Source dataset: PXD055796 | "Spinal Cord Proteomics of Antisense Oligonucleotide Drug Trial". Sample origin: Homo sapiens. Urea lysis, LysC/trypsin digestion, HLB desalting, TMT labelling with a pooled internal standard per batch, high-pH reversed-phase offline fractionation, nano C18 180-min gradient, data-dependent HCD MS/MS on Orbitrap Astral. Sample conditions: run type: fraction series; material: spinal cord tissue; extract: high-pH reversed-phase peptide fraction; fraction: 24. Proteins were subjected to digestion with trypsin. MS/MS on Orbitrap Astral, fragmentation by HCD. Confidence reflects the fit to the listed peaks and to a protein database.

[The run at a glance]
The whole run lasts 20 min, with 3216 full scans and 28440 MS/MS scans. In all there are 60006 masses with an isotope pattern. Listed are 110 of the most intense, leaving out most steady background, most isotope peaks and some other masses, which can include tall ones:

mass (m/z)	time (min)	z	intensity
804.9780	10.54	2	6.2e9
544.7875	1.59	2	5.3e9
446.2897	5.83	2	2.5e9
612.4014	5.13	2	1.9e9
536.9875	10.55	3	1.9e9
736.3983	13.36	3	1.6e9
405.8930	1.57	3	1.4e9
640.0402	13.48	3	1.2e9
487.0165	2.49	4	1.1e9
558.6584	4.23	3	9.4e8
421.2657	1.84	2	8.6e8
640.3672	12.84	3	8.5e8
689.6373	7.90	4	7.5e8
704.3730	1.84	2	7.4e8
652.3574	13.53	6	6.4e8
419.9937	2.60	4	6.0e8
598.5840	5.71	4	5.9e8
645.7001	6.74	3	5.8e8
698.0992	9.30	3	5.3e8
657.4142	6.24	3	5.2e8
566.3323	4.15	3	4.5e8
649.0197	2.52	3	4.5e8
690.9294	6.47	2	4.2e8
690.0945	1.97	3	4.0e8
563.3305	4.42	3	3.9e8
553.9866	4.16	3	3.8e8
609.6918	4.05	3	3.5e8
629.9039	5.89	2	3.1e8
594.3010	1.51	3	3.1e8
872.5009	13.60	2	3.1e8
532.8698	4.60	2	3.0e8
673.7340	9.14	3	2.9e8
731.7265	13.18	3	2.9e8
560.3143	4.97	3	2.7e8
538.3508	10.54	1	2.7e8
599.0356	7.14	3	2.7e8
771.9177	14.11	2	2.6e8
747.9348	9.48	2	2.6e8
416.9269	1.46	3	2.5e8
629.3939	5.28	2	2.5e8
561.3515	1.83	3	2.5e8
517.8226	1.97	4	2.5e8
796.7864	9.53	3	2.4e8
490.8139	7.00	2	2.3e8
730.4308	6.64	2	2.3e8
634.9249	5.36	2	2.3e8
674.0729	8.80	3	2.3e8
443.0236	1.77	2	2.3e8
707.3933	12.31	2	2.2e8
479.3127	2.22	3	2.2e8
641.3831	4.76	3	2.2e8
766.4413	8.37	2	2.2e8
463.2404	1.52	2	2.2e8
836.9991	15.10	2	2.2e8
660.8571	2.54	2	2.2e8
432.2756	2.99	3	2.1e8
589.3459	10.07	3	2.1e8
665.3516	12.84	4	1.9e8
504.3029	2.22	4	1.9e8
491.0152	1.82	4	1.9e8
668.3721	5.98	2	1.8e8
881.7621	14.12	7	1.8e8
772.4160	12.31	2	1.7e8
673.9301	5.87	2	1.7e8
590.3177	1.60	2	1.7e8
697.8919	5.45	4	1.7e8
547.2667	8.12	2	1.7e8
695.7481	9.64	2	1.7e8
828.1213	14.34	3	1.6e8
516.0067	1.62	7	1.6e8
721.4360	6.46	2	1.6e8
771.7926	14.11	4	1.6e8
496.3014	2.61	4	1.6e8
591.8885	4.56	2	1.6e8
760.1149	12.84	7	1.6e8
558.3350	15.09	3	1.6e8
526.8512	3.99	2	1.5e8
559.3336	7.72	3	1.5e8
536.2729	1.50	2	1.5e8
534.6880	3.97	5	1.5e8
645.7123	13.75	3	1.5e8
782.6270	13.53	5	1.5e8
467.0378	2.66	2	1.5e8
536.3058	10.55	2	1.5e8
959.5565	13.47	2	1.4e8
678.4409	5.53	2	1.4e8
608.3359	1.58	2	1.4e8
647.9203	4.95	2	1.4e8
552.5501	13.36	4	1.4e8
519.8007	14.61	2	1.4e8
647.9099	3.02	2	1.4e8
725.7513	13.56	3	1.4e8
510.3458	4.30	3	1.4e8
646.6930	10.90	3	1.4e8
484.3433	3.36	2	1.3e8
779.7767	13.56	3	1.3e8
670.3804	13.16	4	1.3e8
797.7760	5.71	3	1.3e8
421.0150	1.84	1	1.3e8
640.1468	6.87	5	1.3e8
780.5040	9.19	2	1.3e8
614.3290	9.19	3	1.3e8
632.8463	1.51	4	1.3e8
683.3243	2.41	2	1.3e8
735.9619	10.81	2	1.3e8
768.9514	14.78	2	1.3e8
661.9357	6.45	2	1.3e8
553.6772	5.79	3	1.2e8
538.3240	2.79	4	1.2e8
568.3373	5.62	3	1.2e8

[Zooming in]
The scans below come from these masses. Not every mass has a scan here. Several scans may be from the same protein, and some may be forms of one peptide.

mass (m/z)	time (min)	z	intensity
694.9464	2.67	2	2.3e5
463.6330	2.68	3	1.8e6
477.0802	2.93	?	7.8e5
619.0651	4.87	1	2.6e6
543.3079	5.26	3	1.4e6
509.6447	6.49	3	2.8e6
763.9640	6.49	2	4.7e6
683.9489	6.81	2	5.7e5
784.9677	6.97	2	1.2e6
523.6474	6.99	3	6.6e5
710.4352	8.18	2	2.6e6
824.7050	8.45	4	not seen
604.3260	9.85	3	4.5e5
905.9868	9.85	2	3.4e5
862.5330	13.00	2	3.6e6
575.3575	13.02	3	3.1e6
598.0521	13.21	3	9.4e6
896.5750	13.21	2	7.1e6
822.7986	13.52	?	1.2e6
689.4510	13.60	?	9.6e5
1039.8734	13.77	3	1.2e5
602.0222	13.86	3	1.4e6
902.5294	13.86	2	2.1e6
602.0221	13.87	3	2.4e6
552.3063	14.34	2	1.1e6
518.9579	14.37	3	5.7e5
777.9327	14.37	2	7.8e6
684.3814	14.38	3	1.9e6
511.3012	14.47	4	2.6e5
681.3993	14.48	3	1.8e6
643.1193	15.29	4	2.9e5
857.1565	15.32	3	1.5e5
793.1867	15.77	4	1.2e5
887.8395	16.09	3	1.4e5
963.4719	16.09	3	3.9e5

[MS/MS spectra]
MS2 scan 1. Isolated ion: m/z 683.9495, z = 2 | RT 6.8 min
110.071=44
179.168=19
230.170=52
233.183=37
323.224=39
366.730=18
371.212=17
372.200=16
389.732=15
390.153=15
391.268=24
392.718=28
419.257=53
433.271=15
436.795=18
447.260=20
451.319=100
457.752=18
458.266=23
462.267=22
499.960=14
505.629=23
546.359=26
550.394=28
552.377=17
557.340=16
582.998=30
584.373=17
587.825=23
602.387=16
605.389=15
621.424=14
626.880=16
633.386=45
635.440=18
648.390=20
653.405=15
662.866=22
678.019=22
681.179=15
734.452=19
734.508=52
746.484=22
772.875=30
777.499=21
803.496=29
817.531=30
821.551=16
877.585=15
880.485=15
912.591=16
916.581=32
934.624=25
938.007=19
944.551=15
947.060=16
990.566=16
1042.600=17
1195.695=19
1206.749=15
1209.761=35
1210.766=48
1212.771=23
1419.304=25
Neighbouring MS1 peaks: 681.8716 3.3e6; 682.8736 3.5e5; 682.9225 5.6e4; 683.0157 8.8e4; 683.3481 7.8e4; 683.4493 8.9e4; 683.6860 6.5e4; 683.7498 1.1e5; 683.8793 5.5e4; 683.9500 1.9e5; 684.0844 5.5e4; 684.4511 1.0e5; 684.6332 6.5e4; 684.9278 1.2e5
Call: (tmtpro)-QLSLAVK(tmtpro)
Confidence: 0.98
Fragment matches:
- y1, 451.319
- y4, 734.508
- b3, 633.386
- b6, 916.581
- y2, 550.394
- b2, 546.359
- y6, 934.624
- b4, 746.484
- y5, 821.551
- b1, 433.271
- a3, 605.389
- y3, 621.424

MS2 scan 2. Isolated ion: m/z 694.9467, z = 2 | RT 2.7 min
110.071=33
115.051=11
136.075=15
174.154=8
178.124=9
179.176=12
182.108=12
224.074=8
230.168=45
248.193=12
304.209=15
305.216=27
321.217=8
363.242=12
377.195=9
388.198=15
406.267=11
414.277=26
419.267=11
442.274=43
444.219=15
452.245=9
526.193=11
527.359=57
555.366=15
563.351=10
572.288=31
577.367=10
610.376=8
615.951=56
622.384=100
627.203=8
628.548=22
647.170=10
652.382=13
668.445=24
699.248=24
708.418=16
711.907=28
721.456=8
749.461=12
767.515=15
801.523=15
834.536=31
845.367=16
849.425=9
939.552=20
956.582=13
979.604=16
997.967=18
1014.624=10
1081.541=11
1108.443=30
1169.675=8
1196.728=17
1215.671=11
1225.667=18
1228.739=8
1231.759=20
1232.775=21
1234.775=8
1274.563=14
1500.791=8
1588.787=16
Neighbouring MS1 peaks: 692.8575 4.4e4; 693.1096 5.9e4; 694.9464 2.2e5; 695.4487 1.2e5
Call: (tmtpro)-HILVGNK(tmtpro)
Confidence: 0.85
Fragment matches:
- y3, 622.384
- a2, 527.359
- b1, 442.274
- imm. H, 110.071
- y5, 834.536
- whole tag, 305.216
- a1, 414.277
- b3, 668.445
- b4, 767.515
- b2, 555.366
- y4, 721.456

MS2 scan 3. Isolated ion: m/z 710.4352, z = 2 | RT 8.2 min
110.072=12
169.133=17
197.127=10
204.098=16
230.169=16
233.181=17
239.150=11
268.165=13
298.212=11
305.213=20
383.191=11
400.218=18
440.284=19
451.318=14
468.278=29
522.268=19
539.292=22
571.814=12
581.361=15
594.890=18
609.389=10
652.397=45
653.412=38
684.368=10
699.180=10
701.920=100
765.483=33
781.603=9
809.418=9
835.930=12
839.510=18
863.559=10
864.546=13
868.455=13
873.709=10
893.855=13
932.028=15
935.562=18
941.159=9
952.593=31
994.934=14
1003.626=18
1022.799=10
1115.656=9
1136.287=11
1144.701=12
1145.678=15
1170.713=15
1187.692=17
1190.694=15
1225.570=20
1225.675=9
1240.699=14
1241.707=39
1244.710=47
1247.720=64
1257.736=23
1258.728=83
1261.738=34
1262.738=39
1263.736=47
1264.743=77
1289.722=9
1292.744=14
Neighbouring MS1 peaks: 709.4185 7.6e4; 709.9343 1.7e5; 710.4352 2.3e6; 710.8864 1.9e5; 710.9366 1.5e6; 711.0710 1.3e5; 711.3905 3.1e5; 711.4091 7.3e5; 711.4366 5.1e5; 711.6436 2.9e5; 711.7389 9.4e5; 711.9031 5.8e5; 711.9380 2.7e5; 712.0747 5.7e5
Call: (tmtpro)-YLAIVRPVAN
Confidence: 0.99
Fragment matches:
- prec-NH3^2, 701.920
- b3, 652.397
- b4, 765.483
- y9, 952.593
- b1, 468.278
- y5-NH3, 539.292
- whole tag, 305.213
- a1, 440.284
- y8, 839.510
- y9-NH3, 935.562
- y4, 400.218
- b6-NH3, 1003.626
- y2, 204.098
- b2, 581.361
- b5, 864.546
- int PVA, 268.165
- y4-NH3, 383.191
- int LAI, 298.212

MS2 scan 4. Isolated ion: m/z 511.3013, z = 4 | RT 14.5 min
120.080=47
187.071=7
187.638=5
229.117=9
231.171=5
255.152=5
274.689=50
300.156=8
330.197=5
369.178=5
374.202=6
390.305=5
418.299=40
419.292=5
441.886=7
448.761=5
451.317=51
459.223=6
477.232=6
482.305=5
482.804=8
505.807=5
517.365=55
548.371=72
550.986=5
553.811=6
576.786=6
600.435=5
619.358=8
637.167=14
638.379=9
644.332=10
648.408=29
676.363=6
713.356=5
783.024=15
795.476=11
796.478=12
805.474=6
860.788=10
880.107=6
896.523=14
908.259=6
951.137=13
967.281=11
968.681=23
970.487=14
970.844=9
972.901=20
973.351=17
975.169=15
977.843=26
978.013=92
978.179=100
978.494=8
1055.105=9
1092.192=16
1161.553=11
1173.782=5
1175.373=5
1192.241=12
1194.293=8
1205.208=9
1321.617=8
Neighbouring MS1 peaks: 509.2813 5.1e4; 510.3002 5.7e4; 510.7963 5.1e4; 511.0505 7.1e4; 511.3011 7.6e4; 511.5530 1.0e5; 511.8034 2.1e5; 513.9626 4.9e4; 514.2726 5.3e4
Call: (tmtpro)-IVMFTIDIGEAPK(tmtpro)
Confidence: 0.99
Fragment matches:
- y2, 548.371
- b2, 517.365
- y1, 451.317
- y2^2, 274.689
- imm. F, 120.080
- b1, 418.299
- b3, 648.408
- b5, 896.523
- b4 iso1, 796.478
- b4, 795.476
- int IGE, 300.156
- int FTID, 477.232
- y5, 805.474
- a1, 390.305

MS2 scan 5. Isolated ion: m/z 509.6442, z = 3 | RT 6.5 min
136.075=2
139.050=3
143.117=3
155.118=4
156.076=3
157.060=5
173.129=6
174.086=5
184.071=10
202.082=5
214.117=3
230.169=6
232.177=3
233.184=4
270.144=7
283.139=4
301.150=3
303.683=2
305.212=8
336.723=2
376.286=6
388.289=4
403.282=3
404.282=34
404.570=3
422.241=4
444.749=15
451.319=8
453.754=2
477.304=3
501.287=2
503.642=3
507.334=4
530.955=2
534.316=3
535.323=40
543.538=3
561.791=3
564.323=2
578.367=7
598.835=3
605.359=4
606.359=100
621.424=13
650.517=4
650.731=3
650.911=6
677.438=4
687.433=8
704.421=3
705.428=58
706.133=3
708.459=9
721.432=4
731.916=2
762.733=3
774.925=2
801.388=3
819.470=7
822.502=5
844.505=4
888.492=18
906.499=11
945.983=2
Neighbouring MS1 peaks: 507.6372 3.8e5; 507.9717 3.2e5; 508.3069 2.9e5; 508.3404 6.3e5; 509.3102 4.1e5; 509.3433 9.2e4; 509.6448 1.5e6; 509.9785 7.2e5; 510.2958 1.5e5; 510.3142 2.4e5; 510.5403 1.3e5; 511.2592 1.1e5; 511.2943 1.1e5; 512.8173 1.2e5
Call: (tmtpro)-VMAVNSIGK(tmtpro)
Confidence: 0.99
Fragment matches:
- b3, 606.359
- b4, 705.428
- b2, 535.323
- b1, 404.282
- b6-H2O, 888.492
- y3, 621.424
- b6, 906.499
- int NS-H2O, 184.071
- y4, 708.459
- whole tag, 305.212
- y1, 451.319
- b5, 819.470
- a3, 578.367
- a1, 376.286
- int NS, 202.082
- int NS-CO, 174.086
- y5, 822.502
- int VNS-H2O, 283.139
- int VNS, 301.150
- prec-H2O^3, 503.642
- int VN, 214.117

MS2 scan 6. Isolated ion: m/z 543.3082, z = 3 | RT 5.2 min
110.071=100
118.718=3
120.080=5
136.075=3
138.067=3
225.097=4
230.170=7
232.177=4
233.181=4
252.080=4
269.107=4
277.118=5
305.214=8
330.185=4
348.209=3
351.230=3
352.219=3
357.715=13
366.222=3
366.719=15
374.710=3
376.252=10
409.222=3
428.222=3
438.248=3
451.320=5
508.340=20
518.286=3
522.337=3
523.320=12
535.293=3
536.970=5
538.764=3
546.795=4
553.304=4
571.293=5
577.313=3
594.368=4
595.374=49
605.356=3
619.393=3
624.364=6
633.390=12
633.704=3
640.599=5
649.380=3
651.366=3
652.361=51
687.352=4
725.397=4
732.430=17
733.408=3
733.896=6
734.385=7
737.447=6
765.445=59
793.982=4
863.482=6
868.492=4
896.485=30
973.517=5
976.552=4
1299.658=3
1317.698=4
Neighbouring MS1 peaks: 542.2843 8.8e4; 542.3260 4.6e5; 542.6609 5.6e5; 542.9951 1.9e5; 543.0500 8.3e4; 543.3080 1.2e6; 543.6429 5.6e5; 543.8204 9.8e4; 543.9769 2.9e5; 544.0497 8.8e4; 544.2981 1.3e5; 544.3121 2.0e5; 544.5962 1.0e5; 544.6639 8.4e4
Call: (tmtpro)-AFELMHSGK(tmtpro)
Confidence: 0.99
Fragment matches:
- imm. H, 110.071
- b4, 765.445
- b3, 652.361
- y3, 595.374
- b5, 896.485
- y2, 508.340
- y4, 732.430
- y4^2, 366.719
- y4-H2O^2, 357.715
- b2, 523.320
- b1, 376.252
- whole tag, 305.214
- a4, 737.447
- a3, 624.364
- imm. F, 120.080
- y1, 451.320
- int FE, 277.118
- int HS, 225.097
- int MH, 269.107
- a5, 868.492
- y7^2, 553.304
- y6, 976.552

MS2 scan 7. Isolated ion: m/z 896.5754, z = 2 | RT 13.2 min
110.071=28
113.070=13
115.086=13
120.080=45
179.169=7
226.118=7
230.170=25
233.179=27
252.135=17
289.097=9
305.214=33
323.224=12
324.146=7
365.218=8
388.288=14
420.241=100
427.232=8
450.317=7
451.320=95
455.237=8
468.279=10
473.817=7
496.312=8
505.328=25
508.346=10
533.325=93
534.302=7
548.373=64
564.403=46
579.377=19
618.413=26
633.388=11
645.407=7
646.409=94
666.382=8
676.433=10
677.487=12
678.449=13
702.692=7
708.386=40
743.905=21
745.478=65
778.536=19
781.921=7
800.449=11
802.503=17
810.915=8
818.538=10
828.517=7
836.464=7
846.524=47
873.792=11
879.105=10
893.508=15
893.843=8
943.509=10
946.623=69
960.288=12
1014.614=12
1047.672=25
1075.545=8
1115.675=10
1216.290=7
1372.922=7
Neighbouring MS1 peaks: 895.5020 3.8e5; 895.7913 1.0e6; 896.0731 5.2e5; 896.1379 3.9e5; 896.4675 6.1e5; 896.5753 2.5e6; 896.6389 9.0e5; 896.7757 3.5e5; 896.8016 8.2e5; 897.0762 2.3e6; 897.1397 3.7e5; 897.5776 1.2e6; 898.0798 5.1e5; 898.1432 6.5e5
Call: (tmtpro)-DLIVTPATILK(tmtpro)
Confidence: 0.99
Fragment matches:
- b1, 420.241
- y1, 451.320
- b3, 646.409
- b2, 533.325
- y6, 946.623
- b4, 745.478
- b5, 846.524
- y2, 564.403
- whole tag, 305.214
- a3, 618.413
- y7, 1047.672
- a2, 505.328
- y4, 778.536
- y10-NH3^2, 678.449
- y3, 677.487
- b7, 1014.614
- int PATIL, 496.312
- y6^2, 473.817
- b5-H2O, 828.517

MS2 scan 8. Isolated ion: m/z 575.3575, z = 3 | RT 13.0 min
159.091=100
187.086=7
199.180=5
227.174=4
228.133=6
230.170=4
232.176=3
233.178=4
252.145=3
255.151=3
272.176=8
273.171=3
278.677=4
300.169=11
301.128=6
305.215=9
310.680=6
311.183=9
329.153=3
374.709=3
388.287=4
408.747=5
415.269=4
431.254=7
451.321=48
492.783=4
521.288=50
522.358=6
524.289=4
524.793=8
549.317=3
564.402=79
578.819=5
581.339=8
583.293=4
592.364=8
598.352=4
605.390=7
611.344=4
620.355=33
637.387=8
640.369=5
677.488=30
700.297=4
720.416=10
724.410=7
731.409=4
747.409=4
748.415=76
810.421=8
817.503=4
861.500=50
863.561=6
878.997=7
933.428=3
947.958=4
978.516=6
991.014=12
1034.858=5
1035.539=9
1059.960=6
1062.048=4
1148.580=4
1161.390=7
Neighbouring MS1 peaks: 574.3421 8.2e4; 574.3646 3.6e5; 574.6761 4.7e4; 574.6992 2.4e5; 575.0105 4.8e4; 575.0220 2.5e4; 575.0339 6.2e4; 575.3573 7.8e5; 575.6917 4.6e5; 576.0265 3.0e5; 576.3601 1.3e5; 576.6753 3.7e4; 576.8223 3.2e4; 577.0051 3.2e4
Call: (tmtpro)-SEVQLWLLK(tmtpro)
Confidence: 0.99
Fragment matches:
- imm. W, 159.091
- y2, 564.402
- b4, 748.415
- b2, 521.288
- b5, 861.500
- y1, 451.321
- b3, 620.355
- y3, 677.488
- int LW, 300.169
- a4, 720.416
- whole tag, 305.215
- a3, 592.364
- int LW-CO, 272.176
- y4, 863.561
- int VQ, 228.133
- int LL-CO, 199.180
- int LL, 227.174

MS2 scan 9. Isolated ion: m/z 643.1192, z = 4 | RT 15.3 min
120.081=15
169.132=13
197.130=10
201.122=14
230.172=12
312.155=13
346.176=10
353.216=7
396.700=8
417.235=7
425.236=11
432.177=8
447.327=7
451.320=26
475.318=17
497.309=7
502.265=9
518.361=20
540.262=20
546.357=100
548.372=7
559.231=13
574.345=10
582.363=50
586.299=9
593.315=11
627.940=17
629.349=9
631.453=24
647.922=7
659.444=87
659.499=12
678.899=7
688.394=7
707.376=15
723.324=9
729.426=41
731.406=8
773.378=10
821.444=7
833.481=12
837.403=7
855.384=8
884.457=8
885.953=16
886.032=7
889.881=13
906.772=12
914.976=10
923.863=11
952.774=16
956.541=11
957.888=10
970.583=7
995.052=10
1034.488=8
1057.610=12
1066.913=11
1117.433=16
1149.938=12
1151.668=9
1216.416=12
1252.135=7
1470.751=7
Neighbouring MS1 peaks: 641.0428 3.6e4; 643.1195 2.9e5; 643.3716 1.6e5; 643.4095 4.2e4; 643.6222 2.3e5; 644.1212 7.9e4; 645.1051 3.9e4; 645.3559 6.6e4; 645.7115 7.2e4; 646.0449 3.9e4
Call: (tmtpro)-GIAIPVDLDSQVNTLFMK(tmtpro)
Confidence: 0.90
Fragment matches:
- b3, 546.357
- b4, 659.444
- y2, 582.363
- y3, 729.426
- y1, 451.320
- a3, 518.361
- int PVDLD, 540.262
- b2, 475.318
- imm. F, 120.081
- int PV-CO, 169.132
- int PVD, 312.155
- y6, 1057.610
- int IPVD, 425.236
- int PV, 197.130
- a2, 447.327
- b7, 970.583

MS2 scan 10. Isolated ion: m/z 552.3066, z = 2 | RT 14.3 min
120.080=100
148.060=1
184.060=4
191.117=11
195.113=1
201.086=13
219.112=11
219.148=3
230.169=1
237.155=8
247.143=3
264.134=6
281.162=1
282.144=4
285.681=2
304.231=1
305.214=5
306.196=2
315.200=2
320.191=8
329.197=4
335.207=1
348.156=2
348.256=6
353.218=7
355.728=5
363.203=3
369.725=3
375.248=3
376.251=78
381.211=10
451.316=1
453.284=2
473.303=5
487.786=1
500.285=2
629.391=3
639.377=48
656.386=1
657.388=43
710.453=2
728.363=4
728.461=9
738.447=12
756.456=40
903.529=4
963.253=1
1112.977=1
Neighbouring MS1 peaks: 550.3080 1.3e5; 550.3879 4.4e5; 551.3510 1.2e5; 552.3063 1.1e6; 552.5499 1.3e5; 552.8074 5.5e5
Call: not identified

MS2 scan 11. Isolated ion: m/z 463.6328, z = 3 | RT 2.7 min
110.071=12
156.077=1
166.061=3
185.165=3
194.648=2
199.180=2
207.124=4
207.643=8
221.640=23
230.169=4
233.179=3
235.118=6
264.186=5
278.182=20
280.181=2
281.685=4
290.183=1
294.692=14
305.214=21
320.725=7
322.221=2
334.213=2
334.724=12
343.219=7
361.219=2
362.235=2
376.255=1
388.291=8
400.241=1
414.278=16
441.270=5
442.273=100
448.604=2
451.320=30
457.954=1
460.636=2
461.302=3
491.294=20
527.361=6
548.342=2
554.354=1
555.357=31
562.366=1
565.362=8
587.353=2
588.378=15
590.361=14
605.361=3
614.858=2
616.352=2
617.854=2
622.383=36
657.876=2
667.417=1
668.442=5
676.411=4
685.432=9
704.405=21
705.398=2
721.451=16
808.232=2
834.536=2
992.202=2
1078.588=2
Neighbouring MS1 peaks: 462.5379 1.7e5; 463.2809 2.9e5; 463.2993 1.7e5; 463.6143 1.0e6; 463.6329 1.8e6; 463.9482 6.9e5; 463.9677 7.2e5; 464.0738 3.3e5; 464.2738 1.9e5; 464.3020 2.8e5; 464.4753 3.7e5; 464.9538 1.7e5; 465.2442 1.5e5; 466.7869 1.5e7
The same neutral mass as scan 2, at another charge and at about the same time. Shared peaks include that scan's b1, b2, b3, y3, y4 and y5.
Call: (tmtpro)-HILVGNK(tmtpro)
Confidence: 0.99
Fragment matches:
- b1, 442.273
- y3, 622.383
- b2, 555.357
- y1, 451.320
- b1^2, 221.640
- whole tag, 305.214
- b2^2, 278.182
- y4, 721.451
- a1, 414.278
- b3^2, 334.724
- imm. H, 110.071
- y2, 565.362
- a2, 527.361
- b3, 668.442
- y3-NH3, 605.361
- y5, 834.536
- prec-NH3^3, 457.954

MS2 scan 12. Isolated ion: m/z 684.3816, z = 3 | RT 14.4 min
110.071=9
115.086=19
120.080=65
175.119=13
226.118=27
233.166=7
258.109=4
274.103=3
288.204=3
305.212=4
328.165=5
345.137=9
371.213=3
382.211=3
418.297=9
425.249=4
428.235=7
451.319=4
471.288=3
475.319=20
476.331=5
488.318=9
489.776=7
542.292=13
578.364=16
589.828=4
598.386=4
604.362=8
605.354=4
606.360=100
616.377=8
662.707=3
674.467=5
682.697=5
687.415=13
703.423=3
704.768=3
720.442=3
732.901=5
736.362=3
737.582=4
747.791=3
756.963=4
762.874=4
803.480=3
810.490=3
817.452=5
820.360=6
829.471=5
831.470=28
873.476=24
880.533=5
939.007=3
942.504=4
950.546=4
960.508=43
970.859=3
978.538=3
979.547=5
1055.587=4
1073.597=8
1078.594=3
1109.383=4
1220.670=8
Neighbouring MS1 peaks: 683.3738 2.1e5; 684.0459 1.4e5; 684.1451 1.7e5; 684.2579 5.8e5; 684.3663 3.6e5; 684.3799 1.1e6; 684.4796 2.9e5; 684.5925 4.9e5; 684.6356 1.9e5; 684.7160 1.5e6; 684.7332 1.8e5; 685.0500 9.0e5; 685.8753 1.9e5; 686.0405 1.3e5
Call: (tmtpro)-LGMPQFLSGEAQSLLR
Confidence: 0.99
Fragment matches:
- b3, 606.360
- imm. F, 120.080
- y9, 960.508
- b5, 831.470
- int PQ, 226.118
- y8, 873.476
- b2, 475.319
- a3, 578.364
- y1, 175.119
- y6, 687.415
- b1, 418.297
- int SGEA, 345.137
- y4, 488.318
- y10, 1073.597
- y5, 616.377
- y11, 1220.670
- y8-H2O^2, 428.235
- y9-H2O, 942.504
- a6, 950.546
- int GEA, 258.109
- y10-H2O, 1055.587
- whole tag, 305.212
- a5, 803.480
- y2, 288.204
- b6, 978.538
- y4-NH3, 471.288
- int SGE, 274.103

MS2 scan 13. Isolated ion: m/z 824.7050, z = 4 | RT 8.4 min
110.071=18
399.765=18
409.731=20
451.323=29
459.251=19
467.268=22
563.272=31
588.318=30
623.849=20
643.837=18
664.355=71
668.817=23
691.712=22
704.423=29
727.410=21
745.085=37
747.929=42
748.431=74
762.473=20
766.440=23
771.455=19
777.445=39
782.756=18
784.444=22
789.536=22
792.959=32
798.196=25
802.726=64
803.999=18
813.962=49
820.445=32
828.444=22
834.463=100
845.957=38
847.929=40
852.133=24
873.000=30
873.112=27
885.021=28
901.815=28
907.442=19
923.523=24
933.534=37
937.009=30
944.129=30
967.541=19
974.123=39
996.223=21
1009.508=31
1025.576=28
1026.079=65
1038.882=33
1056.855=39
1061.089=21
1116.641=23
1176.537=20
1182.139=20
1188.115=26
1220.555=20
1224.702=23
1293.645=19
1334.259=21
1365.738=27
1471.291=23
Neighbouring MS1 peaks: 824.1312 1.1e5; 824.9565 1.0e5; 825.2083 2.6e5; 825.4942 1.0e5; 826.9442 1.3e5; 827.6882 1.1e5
Call: (tmtpro)-GSTNLGVNQAGFTLHSAIYAARPDVK(tmtpro)
Confidence: 0.90
Fragment matches:
- b6, 834.463
- y11^2 iso1, 748.431
- b4, 664.355
- y16^2 iso1, 1026.079
- y11^2, 747.929
- b5, 777.445
- b7, 933.534
- prec-NH3^4, 820.445
- y13^2, 873.000
- y10^2, 704.423
- y1, 451.323
- y16^2, 1025.576
- y14^2, 923.523
- y17^2, 1061.089
- y19^2, 1182.139
- y4, 762.473
- imm. H, 110.071

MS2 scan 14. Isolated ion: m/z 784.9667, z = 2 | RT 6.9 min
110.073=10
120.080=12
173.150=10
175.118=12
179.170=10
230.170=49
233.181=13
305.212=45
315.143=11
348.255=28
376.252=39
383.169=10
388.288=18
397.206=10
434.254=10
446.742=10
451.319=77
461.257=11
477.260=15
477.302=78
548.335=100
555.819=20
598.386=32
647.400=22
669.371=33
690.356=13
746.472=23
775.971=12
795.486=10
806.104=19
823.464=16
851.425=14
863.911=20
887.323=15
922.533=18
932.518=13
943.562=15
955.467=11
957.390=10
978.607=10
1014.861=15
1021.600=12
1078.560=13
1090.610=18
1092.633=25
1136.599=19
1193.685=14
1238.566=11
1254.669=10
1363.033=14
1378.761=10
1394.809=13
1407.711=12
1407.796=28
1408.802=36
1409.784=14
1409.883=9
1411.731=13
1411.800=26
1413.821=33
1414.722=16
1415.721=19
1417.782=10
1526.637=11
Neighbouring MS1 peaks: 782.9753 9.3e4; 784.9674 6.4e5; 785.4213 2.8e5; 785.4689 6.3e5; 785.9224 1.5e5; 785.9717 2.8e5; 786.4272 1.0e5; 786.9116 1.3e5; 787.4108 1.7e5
Call: (tmtpro)-ATAVVD(-h2o)GAFK(tmtpro)
Confidence: 0.85
Fragment matches:
- b3, 548.335
- b2, 477.302
- y1, 451.319
- whole tag, 305.212
- b1, 376.252
- y2, 598.386
- a1, 348.255
- y8, 1092.633
- b5, 746.472
- b4, 647.400
- y6, 922.533
- y5, 823.464
- y9, 1193.685
- prec-H2O^2, 775.971
- imm. F, 120.080
- y7, 1021.600

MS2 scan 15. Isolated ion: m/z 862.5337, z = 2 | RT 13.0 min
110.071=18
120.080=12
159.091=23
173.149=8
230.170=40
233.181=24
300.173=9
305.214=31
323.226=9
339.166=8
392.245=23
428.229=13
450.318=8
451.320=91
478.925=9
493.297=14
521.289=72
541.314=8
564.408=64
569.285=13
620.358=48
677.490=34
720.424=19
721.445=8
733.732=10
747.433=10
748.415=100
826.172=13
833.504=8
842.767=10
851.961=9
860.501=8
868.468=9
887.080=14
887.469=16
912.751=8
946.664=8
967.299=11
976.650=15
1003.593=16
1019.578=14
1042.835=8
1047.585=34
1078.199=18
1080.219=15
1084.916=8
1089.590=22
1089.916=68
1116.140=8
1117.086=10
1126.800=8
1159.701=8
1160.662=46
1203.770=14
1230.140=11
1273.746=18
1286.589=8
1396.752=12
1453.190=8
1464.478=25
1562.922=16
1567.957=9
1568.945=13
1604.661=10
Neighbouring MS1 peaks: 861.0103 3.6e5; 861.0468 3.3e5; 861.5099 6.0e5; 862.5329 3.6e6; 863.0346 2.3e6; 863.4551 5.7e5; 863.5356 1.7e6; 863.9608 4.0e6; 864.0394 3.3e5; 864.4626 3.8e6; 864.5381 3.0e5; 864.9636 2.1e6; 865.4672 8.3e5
The same neutral mass as scan 8, in a different charge state and at about the same time. The peaks in common include that scan's b2, b3, b4, y1, y2 and y3.
Call: (tmtpro)-SEVQLWLLK(tmtpro)
Confidence: 0.99
Fragment matches:
- b4, 748.415
- y1, 451.320
- b2, 521.289
- y2, 564.408
- b3, 620.358
- b7, 1160.662
- b6, 1047.585
- y3, 677.490
- whole tag, 305.214
- b1, 392.245
- imm. W, 159.091
- a4, 720.424
- b8, 1273.746
- y5, 976.650
- a6, 1019.578
- a2, 493.297
- y7, 1203.770
- int QLW, 428.229
- int LW, 300.173
- int QLWL, 541.314

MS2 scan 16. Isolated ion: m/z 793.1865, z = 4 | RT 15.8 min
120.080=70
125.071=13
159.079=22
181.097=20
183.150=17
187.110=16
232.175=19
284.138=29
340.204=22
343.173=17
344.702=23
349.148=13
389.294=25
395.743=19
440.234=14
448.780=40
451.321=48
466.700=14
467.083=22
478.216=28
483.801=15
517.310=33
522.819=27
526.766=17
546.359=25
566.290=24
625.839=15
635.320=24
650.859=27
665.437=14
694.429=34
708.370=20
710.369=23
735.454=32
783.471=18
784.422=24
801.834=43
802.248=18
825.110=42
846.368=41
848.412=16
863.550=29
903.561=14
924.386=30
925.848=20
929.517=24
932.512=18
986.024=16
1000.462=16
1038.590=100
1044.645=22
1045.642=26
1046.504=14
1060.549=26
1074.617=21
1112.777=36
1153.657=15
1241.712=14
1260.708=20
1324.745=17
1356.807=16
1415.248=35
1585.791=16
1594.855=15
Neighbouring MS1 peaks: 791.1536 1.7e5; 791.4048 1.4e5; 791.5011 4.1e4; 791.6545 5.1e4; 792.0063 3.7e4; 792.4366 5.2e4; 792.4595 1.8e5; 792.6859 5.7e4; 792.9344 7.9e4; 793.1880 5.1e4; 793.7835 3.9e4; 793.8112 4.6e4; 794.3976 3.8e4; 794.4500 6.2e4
Call: (tmtpro)-IQFPIEMSM(ox)PWILTDHILETK(tmtpro) with an M+3 precursor
Confidence: 0.25
Also possible: (tmtpro)-IQFPIEM(ox)SMPWILTDHILETK(tmtpro) with an M+3 precursor (prob. 0.10)
The doubt is over which residue is modified.
Fragment matches for the leading candidate:
- imm. F, 120.080
- y1, 451.321
- y6^2, 522.819
- y6 iso1, 1045.642
- b2, 546.359
- y6, 1044.645
- y8, 1260.708
- a3, 665.437
- b5, 903.561

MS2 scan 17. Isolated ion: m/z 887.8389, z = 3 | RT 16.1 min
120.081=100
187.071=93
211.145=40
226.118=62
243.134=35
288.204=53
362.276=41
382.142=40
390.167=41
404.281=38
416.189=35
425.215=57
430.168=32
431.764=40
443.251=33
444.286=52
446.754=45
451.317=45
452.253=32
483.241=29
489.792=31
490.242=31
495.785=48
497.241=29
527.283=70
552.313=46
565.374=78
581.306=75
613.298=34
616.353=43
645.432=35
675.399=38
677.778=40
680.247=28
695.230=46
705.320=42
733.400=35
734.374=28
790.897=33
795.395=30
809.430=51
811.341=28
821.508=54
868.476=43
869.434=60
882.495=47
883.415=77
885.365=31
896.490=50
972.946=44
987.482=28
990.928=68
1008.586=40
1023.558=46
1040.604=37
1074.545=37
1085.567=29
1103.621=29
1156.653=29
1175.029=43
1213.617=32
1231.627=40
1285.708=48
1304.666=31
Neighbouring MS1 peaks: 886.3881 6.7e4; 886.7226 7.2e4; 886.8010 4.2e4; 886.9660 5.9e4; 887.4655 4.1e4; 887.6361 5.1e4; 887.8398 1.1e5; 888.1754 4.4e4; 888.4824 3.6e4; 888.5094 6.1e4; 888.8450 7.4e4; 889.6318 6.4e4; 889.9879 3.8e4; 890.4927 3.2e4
Call: (tmtpro)-FIPSM(ox)VGPILEVTLTPEVELR with an M+1 precursor
Confidence: 0.35
Fragment matches:
- imm. F, 120.081
- b2, 565.374
- y2, 288.204
- b5, 896.490
- y11, 1285.708
- y10, 1156.653

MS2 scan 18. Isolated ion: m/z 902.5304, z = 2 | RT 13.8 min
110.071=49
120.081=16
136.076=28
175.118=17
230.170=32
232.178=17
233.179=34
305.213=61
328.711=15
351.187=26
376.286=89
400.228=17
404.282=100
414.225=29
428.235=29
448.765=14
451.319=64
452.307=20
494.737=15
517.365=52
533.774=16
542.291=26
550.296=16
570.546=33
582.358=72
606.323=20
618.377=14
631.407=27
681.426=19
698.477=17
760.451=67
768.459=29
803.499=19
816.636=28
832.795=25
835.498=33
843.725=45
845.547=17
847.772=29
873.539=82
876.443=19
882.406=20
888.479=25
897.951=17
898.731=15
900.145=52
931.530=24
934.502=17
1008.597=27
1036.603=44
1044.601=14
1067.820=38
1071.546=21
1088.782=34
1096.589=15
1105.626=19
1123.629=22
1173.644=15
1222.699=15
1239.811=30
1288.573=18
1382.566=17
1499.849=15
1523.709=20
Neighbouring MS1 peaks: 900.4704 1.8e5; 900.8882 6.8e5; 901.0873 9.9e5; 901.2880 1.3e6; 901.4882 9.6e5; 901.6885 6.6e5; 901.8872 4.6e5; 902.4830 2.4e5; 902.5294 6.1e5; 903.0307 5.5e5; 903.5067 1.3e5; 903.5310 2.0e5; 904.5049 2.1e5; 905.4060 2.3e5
Call: (tmtpro)-VLNELYSVMK(tmtpro)
Confidence: 0.99
Fragment matches:
- b1, 404.282
- a1, 376.286
- b5, 873.539
- y2, 582.358
- b4, 760.451
- y1, 451.319
- whole tag, 305.213
- b2, 517.365
- b6, 1036.603
- y4, 768.459
- imm. Y, 136.076
- a6, 1008.597
- b3, 631.407
- y5, 931.530
- b7, 1123.629
- b7-H2O, 1105.626
- y3, 681.426
- b8, 1222.699
- y7, 1173.644
- y6, 1044.601

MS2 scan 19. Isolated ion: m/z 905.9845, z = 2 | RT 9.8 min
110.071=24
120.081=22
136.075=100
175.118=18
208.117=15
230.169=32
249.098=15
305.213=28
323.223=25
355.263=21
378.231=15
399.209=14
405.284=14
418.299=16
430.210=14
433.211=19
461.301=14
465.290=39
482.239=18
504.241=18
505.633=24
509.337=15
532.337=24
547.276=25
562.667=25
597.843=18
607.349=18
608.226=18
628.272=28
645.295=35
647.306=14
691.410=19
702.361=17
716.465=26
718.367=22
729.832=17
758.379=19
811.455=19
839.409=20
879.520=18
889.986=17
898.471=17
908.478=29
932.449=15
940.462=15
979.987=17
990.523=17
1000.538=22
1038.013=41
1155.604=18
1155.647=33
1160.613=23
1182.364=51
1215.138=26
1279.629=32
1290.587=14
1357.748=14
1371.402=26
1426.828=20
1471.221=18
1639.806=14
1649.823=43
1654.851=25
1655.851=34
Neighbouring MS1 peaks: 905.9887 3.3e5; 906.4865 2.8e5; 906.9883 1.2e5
Call: (tmtpro)-LNLAYSSIYGSYR
Confidence: 0.99
Fragment matches:
- imm. Y, 136.075
- y5, 645.295
- y11, 1279.629
- whole tag, 305.213
- y5-NH3, 628.272
- b4, 716.465
- b2, 532.337
- y6, 758.379
- y4, 482.239
- y1, 175.118
- b5, 879.520
- b1, 418.299
- y8, 932.449

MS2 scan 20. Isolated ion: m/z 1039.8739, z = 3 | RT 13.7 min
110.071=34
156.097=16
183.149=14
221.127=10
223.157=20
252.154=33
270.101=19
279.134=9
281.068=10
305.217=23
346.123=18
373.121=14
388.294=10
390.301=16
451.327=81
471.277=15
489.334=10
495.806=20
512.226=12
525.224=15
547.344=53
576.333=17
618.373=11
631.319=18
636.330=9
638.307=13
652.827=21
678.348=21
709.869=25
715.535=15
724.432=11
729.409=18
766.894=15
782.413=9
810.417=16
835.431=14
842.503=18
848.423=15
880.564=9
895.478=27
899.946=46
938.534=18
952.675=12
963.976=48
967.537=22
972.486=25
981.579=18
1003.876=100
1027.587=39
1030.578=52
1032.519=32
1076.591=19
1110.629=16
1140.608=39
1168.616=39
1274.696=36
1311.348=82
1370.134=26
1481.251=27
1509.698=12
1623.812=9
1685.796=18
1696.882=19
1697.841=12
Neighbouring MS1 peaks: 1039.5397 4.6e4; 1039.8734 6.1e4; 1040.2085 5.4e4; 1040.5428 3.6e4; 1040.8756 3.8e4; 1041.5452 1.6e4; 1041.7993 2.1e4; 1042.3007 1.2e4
Call: (tmtpro)-IEAYNIC(cam)HLNYFTFSPIYDK(tmtpro) with an M+1 precursor
Confidence: 0.99
Fragment matches:
- y1, 451.327
- b2, 547.344
- b13-NH3^2, 963.976
- a7, 1140.608
- b7, 1168.616
- y8, 1274.696
- imm. H, 110.071
- b5, 895.478
- b9^2, 709.869
- b13^2, 972.486
- y3, 729.409
- y4, 842.503
- a1, 390.301
- b11^2, 848.423
- int NIC(cam)H, 525.224
- b10^2, 766.894
- b3, 618.373

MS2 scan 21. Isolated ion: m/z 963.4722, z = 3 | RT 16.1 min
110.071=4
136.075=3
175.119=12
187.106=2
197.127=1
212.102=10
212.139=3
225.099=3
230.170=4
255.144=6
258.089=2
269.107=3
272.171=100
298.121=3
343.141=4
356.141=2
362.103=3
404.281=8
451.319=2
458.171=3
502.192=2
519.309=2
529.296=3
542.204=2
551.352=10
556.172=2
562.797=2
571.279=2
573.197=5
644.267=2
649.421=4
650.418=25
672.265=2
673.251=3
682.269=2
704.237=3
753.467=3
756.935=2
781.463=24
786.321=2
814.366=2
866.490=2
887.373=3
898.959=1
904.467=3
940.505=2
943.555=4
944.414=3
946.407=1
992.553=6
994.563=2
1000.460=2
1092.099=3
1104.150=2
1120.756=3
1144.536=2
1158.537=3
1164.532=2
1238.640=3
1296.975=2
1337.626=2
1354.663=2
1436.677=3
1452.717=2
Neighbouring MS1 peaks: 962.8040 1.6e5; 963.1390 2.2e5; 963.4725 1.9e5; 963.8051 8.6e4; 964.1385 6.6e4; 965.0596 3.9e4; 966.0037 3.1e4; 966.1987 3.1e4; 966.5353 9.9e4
Call: (tmtpro)-VFVMPNMDDVYITIMHSAMDPR with an M+2 precursor
Confidence: 0.99
Fragment matches:
- y2, 272.171
- b3, 650.418
- b4, 781.463
- y1, 175.119
- b2, 551.352
- int PN, 212.102
- b1, 404.281
- b6, 992.553
- y2-NH3, 255.144
- int PNMDD, 573.197
- int MPN, 343.141
- imm. H, 110.071
- y10, 1158.537
- int MDD, 362.103
- imm. Y, 136.075
- int MH, 269.107
- y8, 944.414
- int HS, 225.099
- a4, 753.467
- int PNMD, 458.171
- b8, 1238.640
- int MHS, 356.141
- b10, 1452.717
- int PNMDDV, 672.265

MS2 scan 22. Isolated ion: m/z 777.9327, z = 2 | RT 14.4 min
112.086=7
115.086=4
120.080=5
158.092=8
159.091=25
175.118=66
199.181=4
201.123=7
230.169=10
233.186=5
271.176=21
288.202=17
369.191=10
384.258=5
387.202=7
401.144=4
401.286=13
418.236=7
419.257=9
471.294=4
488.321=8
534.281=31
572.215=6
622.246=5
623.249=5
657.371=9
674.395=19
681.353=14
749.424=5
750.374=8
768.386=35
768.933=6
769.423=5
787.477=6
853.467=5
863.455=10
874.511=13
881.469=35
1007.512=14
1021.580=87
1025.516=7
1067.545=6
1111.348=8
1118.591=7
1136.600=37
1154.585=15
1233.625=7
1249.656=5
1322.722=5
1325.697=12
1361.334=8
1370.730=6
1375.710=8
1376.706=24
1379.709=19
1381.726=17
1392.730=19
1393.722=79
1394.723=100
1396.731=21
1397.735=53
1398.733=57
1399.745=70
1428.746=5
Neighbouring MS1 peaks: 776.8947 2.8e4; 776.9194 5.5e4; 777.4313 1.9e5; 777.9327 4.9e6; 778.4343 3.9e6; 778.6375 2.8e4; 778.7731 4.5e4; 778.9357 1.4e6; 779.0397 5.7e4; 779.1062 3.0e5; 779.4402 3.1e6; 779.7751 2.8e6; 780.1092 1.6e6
Call: (tmtpro)-NDFSIWSILR
Confidence: 0.99
Fragment matches:
- y8, 1021.580
- y1, 175.118
- y9, 1136.600
- b5, 881.469
- b4, 768.386
- b2, 534.281
- imm. W, 159.091
- y2-NH3, 271.176
- y5, 674.395
- y2, 288.202
- b7, 1154.585
- b3, 681.353
- y3, 401.286
- y7, 874.511
- int SIW-H2O, 369.191
- b5-H2O, 863.455
- y5-NH3, 657.371
- b1, 419.257
- y1-NH3, 158.092
- y4, 488.321
- b4-H2O, 750.374
- y9-H2O, 1118.591
- imm. R-NH3, 112.086
- int SI, 201.123
- int SIW, 387.202
- y6, 787.477
- prec-H2O^2, 768.933
- b6, 1067.545
- imm. F, 120.080
- y3-NH3, 384.258
- a5, 853.467
- b8-H2O, 1249.656
- prec-NH3^2, 769.423
- y4-NH3, 471.294

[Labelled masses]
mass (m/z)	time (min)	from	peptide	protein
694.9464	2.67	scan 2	(tmtpro)-HILVGNK(tmtpro)	OSBPL1A
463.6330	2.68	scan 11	(tmtpro)-HILVGNK(tmtpro)	OSBPL1A
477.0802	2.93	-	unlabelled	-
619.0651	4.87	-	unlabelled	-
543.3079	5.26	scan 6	(tmtpro)-AFELMHSGK(tmtpro)	ADH5
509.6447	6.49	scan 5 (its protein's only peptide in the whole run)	(tmtpro)-VMAVNSIGK(tmtpro)	NRCAM (rests on one peptide)
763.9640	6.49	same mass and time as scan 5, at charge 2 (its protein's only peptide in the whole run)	(tmtpro)-VMAVNSIGK(tmtpro)	NRCAM (rests on one peptide)
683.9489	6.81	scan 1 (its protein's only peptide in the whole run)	(tmtpro)-QLSLAVK(tmtpro)	ZMYND11 (rests on one peptide)
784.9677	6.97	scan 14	(tmtpro)-ATAVVD(-h2o)GAFK(tmtpro)	PRDX2
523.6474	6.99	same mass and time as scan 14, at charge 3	(tmtpro)-ATAVVD(-h2o)GAFK(tmtpro)	PRDX2
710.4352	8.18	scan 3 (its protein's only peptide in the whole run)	(tmtpro)-YLAIVRPVAN	APLNR (rests on one peptide)
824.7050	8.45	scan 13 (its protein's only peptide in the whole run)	(tmtpro)-GSTNLGVNQAGFTLHSAIYAARPDVK(tmtpro)	ADD1 (rests on one peptide)
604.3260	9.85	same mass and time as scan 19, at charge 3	(tmtpro)-LNLAYSSIYGSYR	CYFIP1
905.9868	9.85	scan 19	(tmtpro)-LNLAYSSIYGSYR	CYFIP1
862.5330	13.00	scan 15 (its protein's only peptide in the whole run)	(tmtpro)-SEVQLWLLK(tmtpro)	NCOA7 (rests on one peptide)
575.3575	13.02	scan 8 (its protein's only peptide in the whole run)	(tmtpro)-SEVQLWLLK(tmtpro)	NCOA7 (rests on one peptide)
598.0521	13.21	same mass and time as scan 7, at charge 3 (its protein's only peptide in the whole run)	(tmtpro)-DLIVTPATILK(tmtpro)	BCAT1 (rests on one peptide)
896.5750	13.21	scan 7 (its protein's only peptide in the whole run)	(tmtpro)-DLIVTPATILK(tmtpro)	BCAT1 (rests on one peptide)
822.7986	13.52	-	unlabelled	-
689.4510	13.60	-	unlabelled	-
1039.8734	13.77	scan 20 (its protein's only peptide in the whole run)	(tmtpro)-IEAYNIC(cam)HLNYFTFSPIYDK(tmtpro) with an M+1 precursor	MANBA (rests on one peptide)
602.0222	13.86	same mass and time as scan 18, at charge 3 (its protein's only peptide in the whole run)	(tmtpro)-VLNELYSVMK(tmtpro)	SRGAP2 (or a close relative) (rests on one peptide)
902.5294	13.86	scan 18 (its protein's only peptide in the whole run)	(tmtpro)-VLNELYSVMK(tmtpro)	SRGAP2 (or a close relative) (rests on one peptide)
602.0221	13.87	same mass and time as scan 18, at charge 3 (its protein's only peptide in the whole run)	(tmtpro)-VLNELYSVMK(tmtpro)	SRGAP2 (or a close relative) (rests on one peptide)
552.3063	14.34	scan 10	unlabelled	-
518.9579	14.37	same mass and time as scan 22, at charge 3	(tmtpro)-NDFSIWSILR	OSBPL1A
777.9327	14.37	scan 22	(tmtpro)-NDFSIWSILR	OSBPL1A
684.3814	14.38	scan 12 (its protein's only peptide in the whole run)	(tmtpro)-LGMPQFLSGEAQSLLR	RPS6KA2 (rests on one peptide)
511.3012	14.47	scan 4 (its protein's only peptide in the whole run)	(tmtpro)-IVMFTIDIGEAPK(tmtpro)	TMED2 (rests on one peptide)
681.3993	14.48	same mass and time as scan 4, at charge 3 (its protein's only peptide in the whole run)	(tmtpro)-IVMFTIDIGEAPK(tmtpro)	TMED2 (rests on one peptide)
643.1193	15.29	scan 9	(tmtpro)-GIAIPVDLDSQVNTLFMK(tmtpro)	ITPR2
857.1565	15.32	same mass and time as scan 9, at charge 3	(tmtpro)-GIAIPVDLDSQVNTLFMK(tmtpro)	ITPR2
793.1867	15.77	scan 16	(tmtpro)-IQFPIEMSM(ox)PWILTDHILETK(tmtpro) with an M+3 precursor (only a guess)	CYFIP1 (or a close relative), if the peptide is right
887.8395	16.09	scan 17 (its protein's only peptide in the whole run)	(tmtpro)-FIPSM(ox)VGPILEVTLTPEVELR with an M+1 precursor (only a guess)	DOCK5, if the peptide is right (rests on one peptide)
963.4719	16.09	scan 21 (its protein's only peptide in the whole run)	(tmtpro)-VFVMPNMDDVYITIMHSAMDPR with an M+2 precursor	TEX2 (rests on one peptide)

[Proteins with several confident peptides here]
- Scans 2, 11 and 22: 2 peptides of Oxysterol-binding protein-related protein 1 (OSBPL1A, Q9BXW6). These scans cover residues 223-229 and 545-554 of its 950 residues.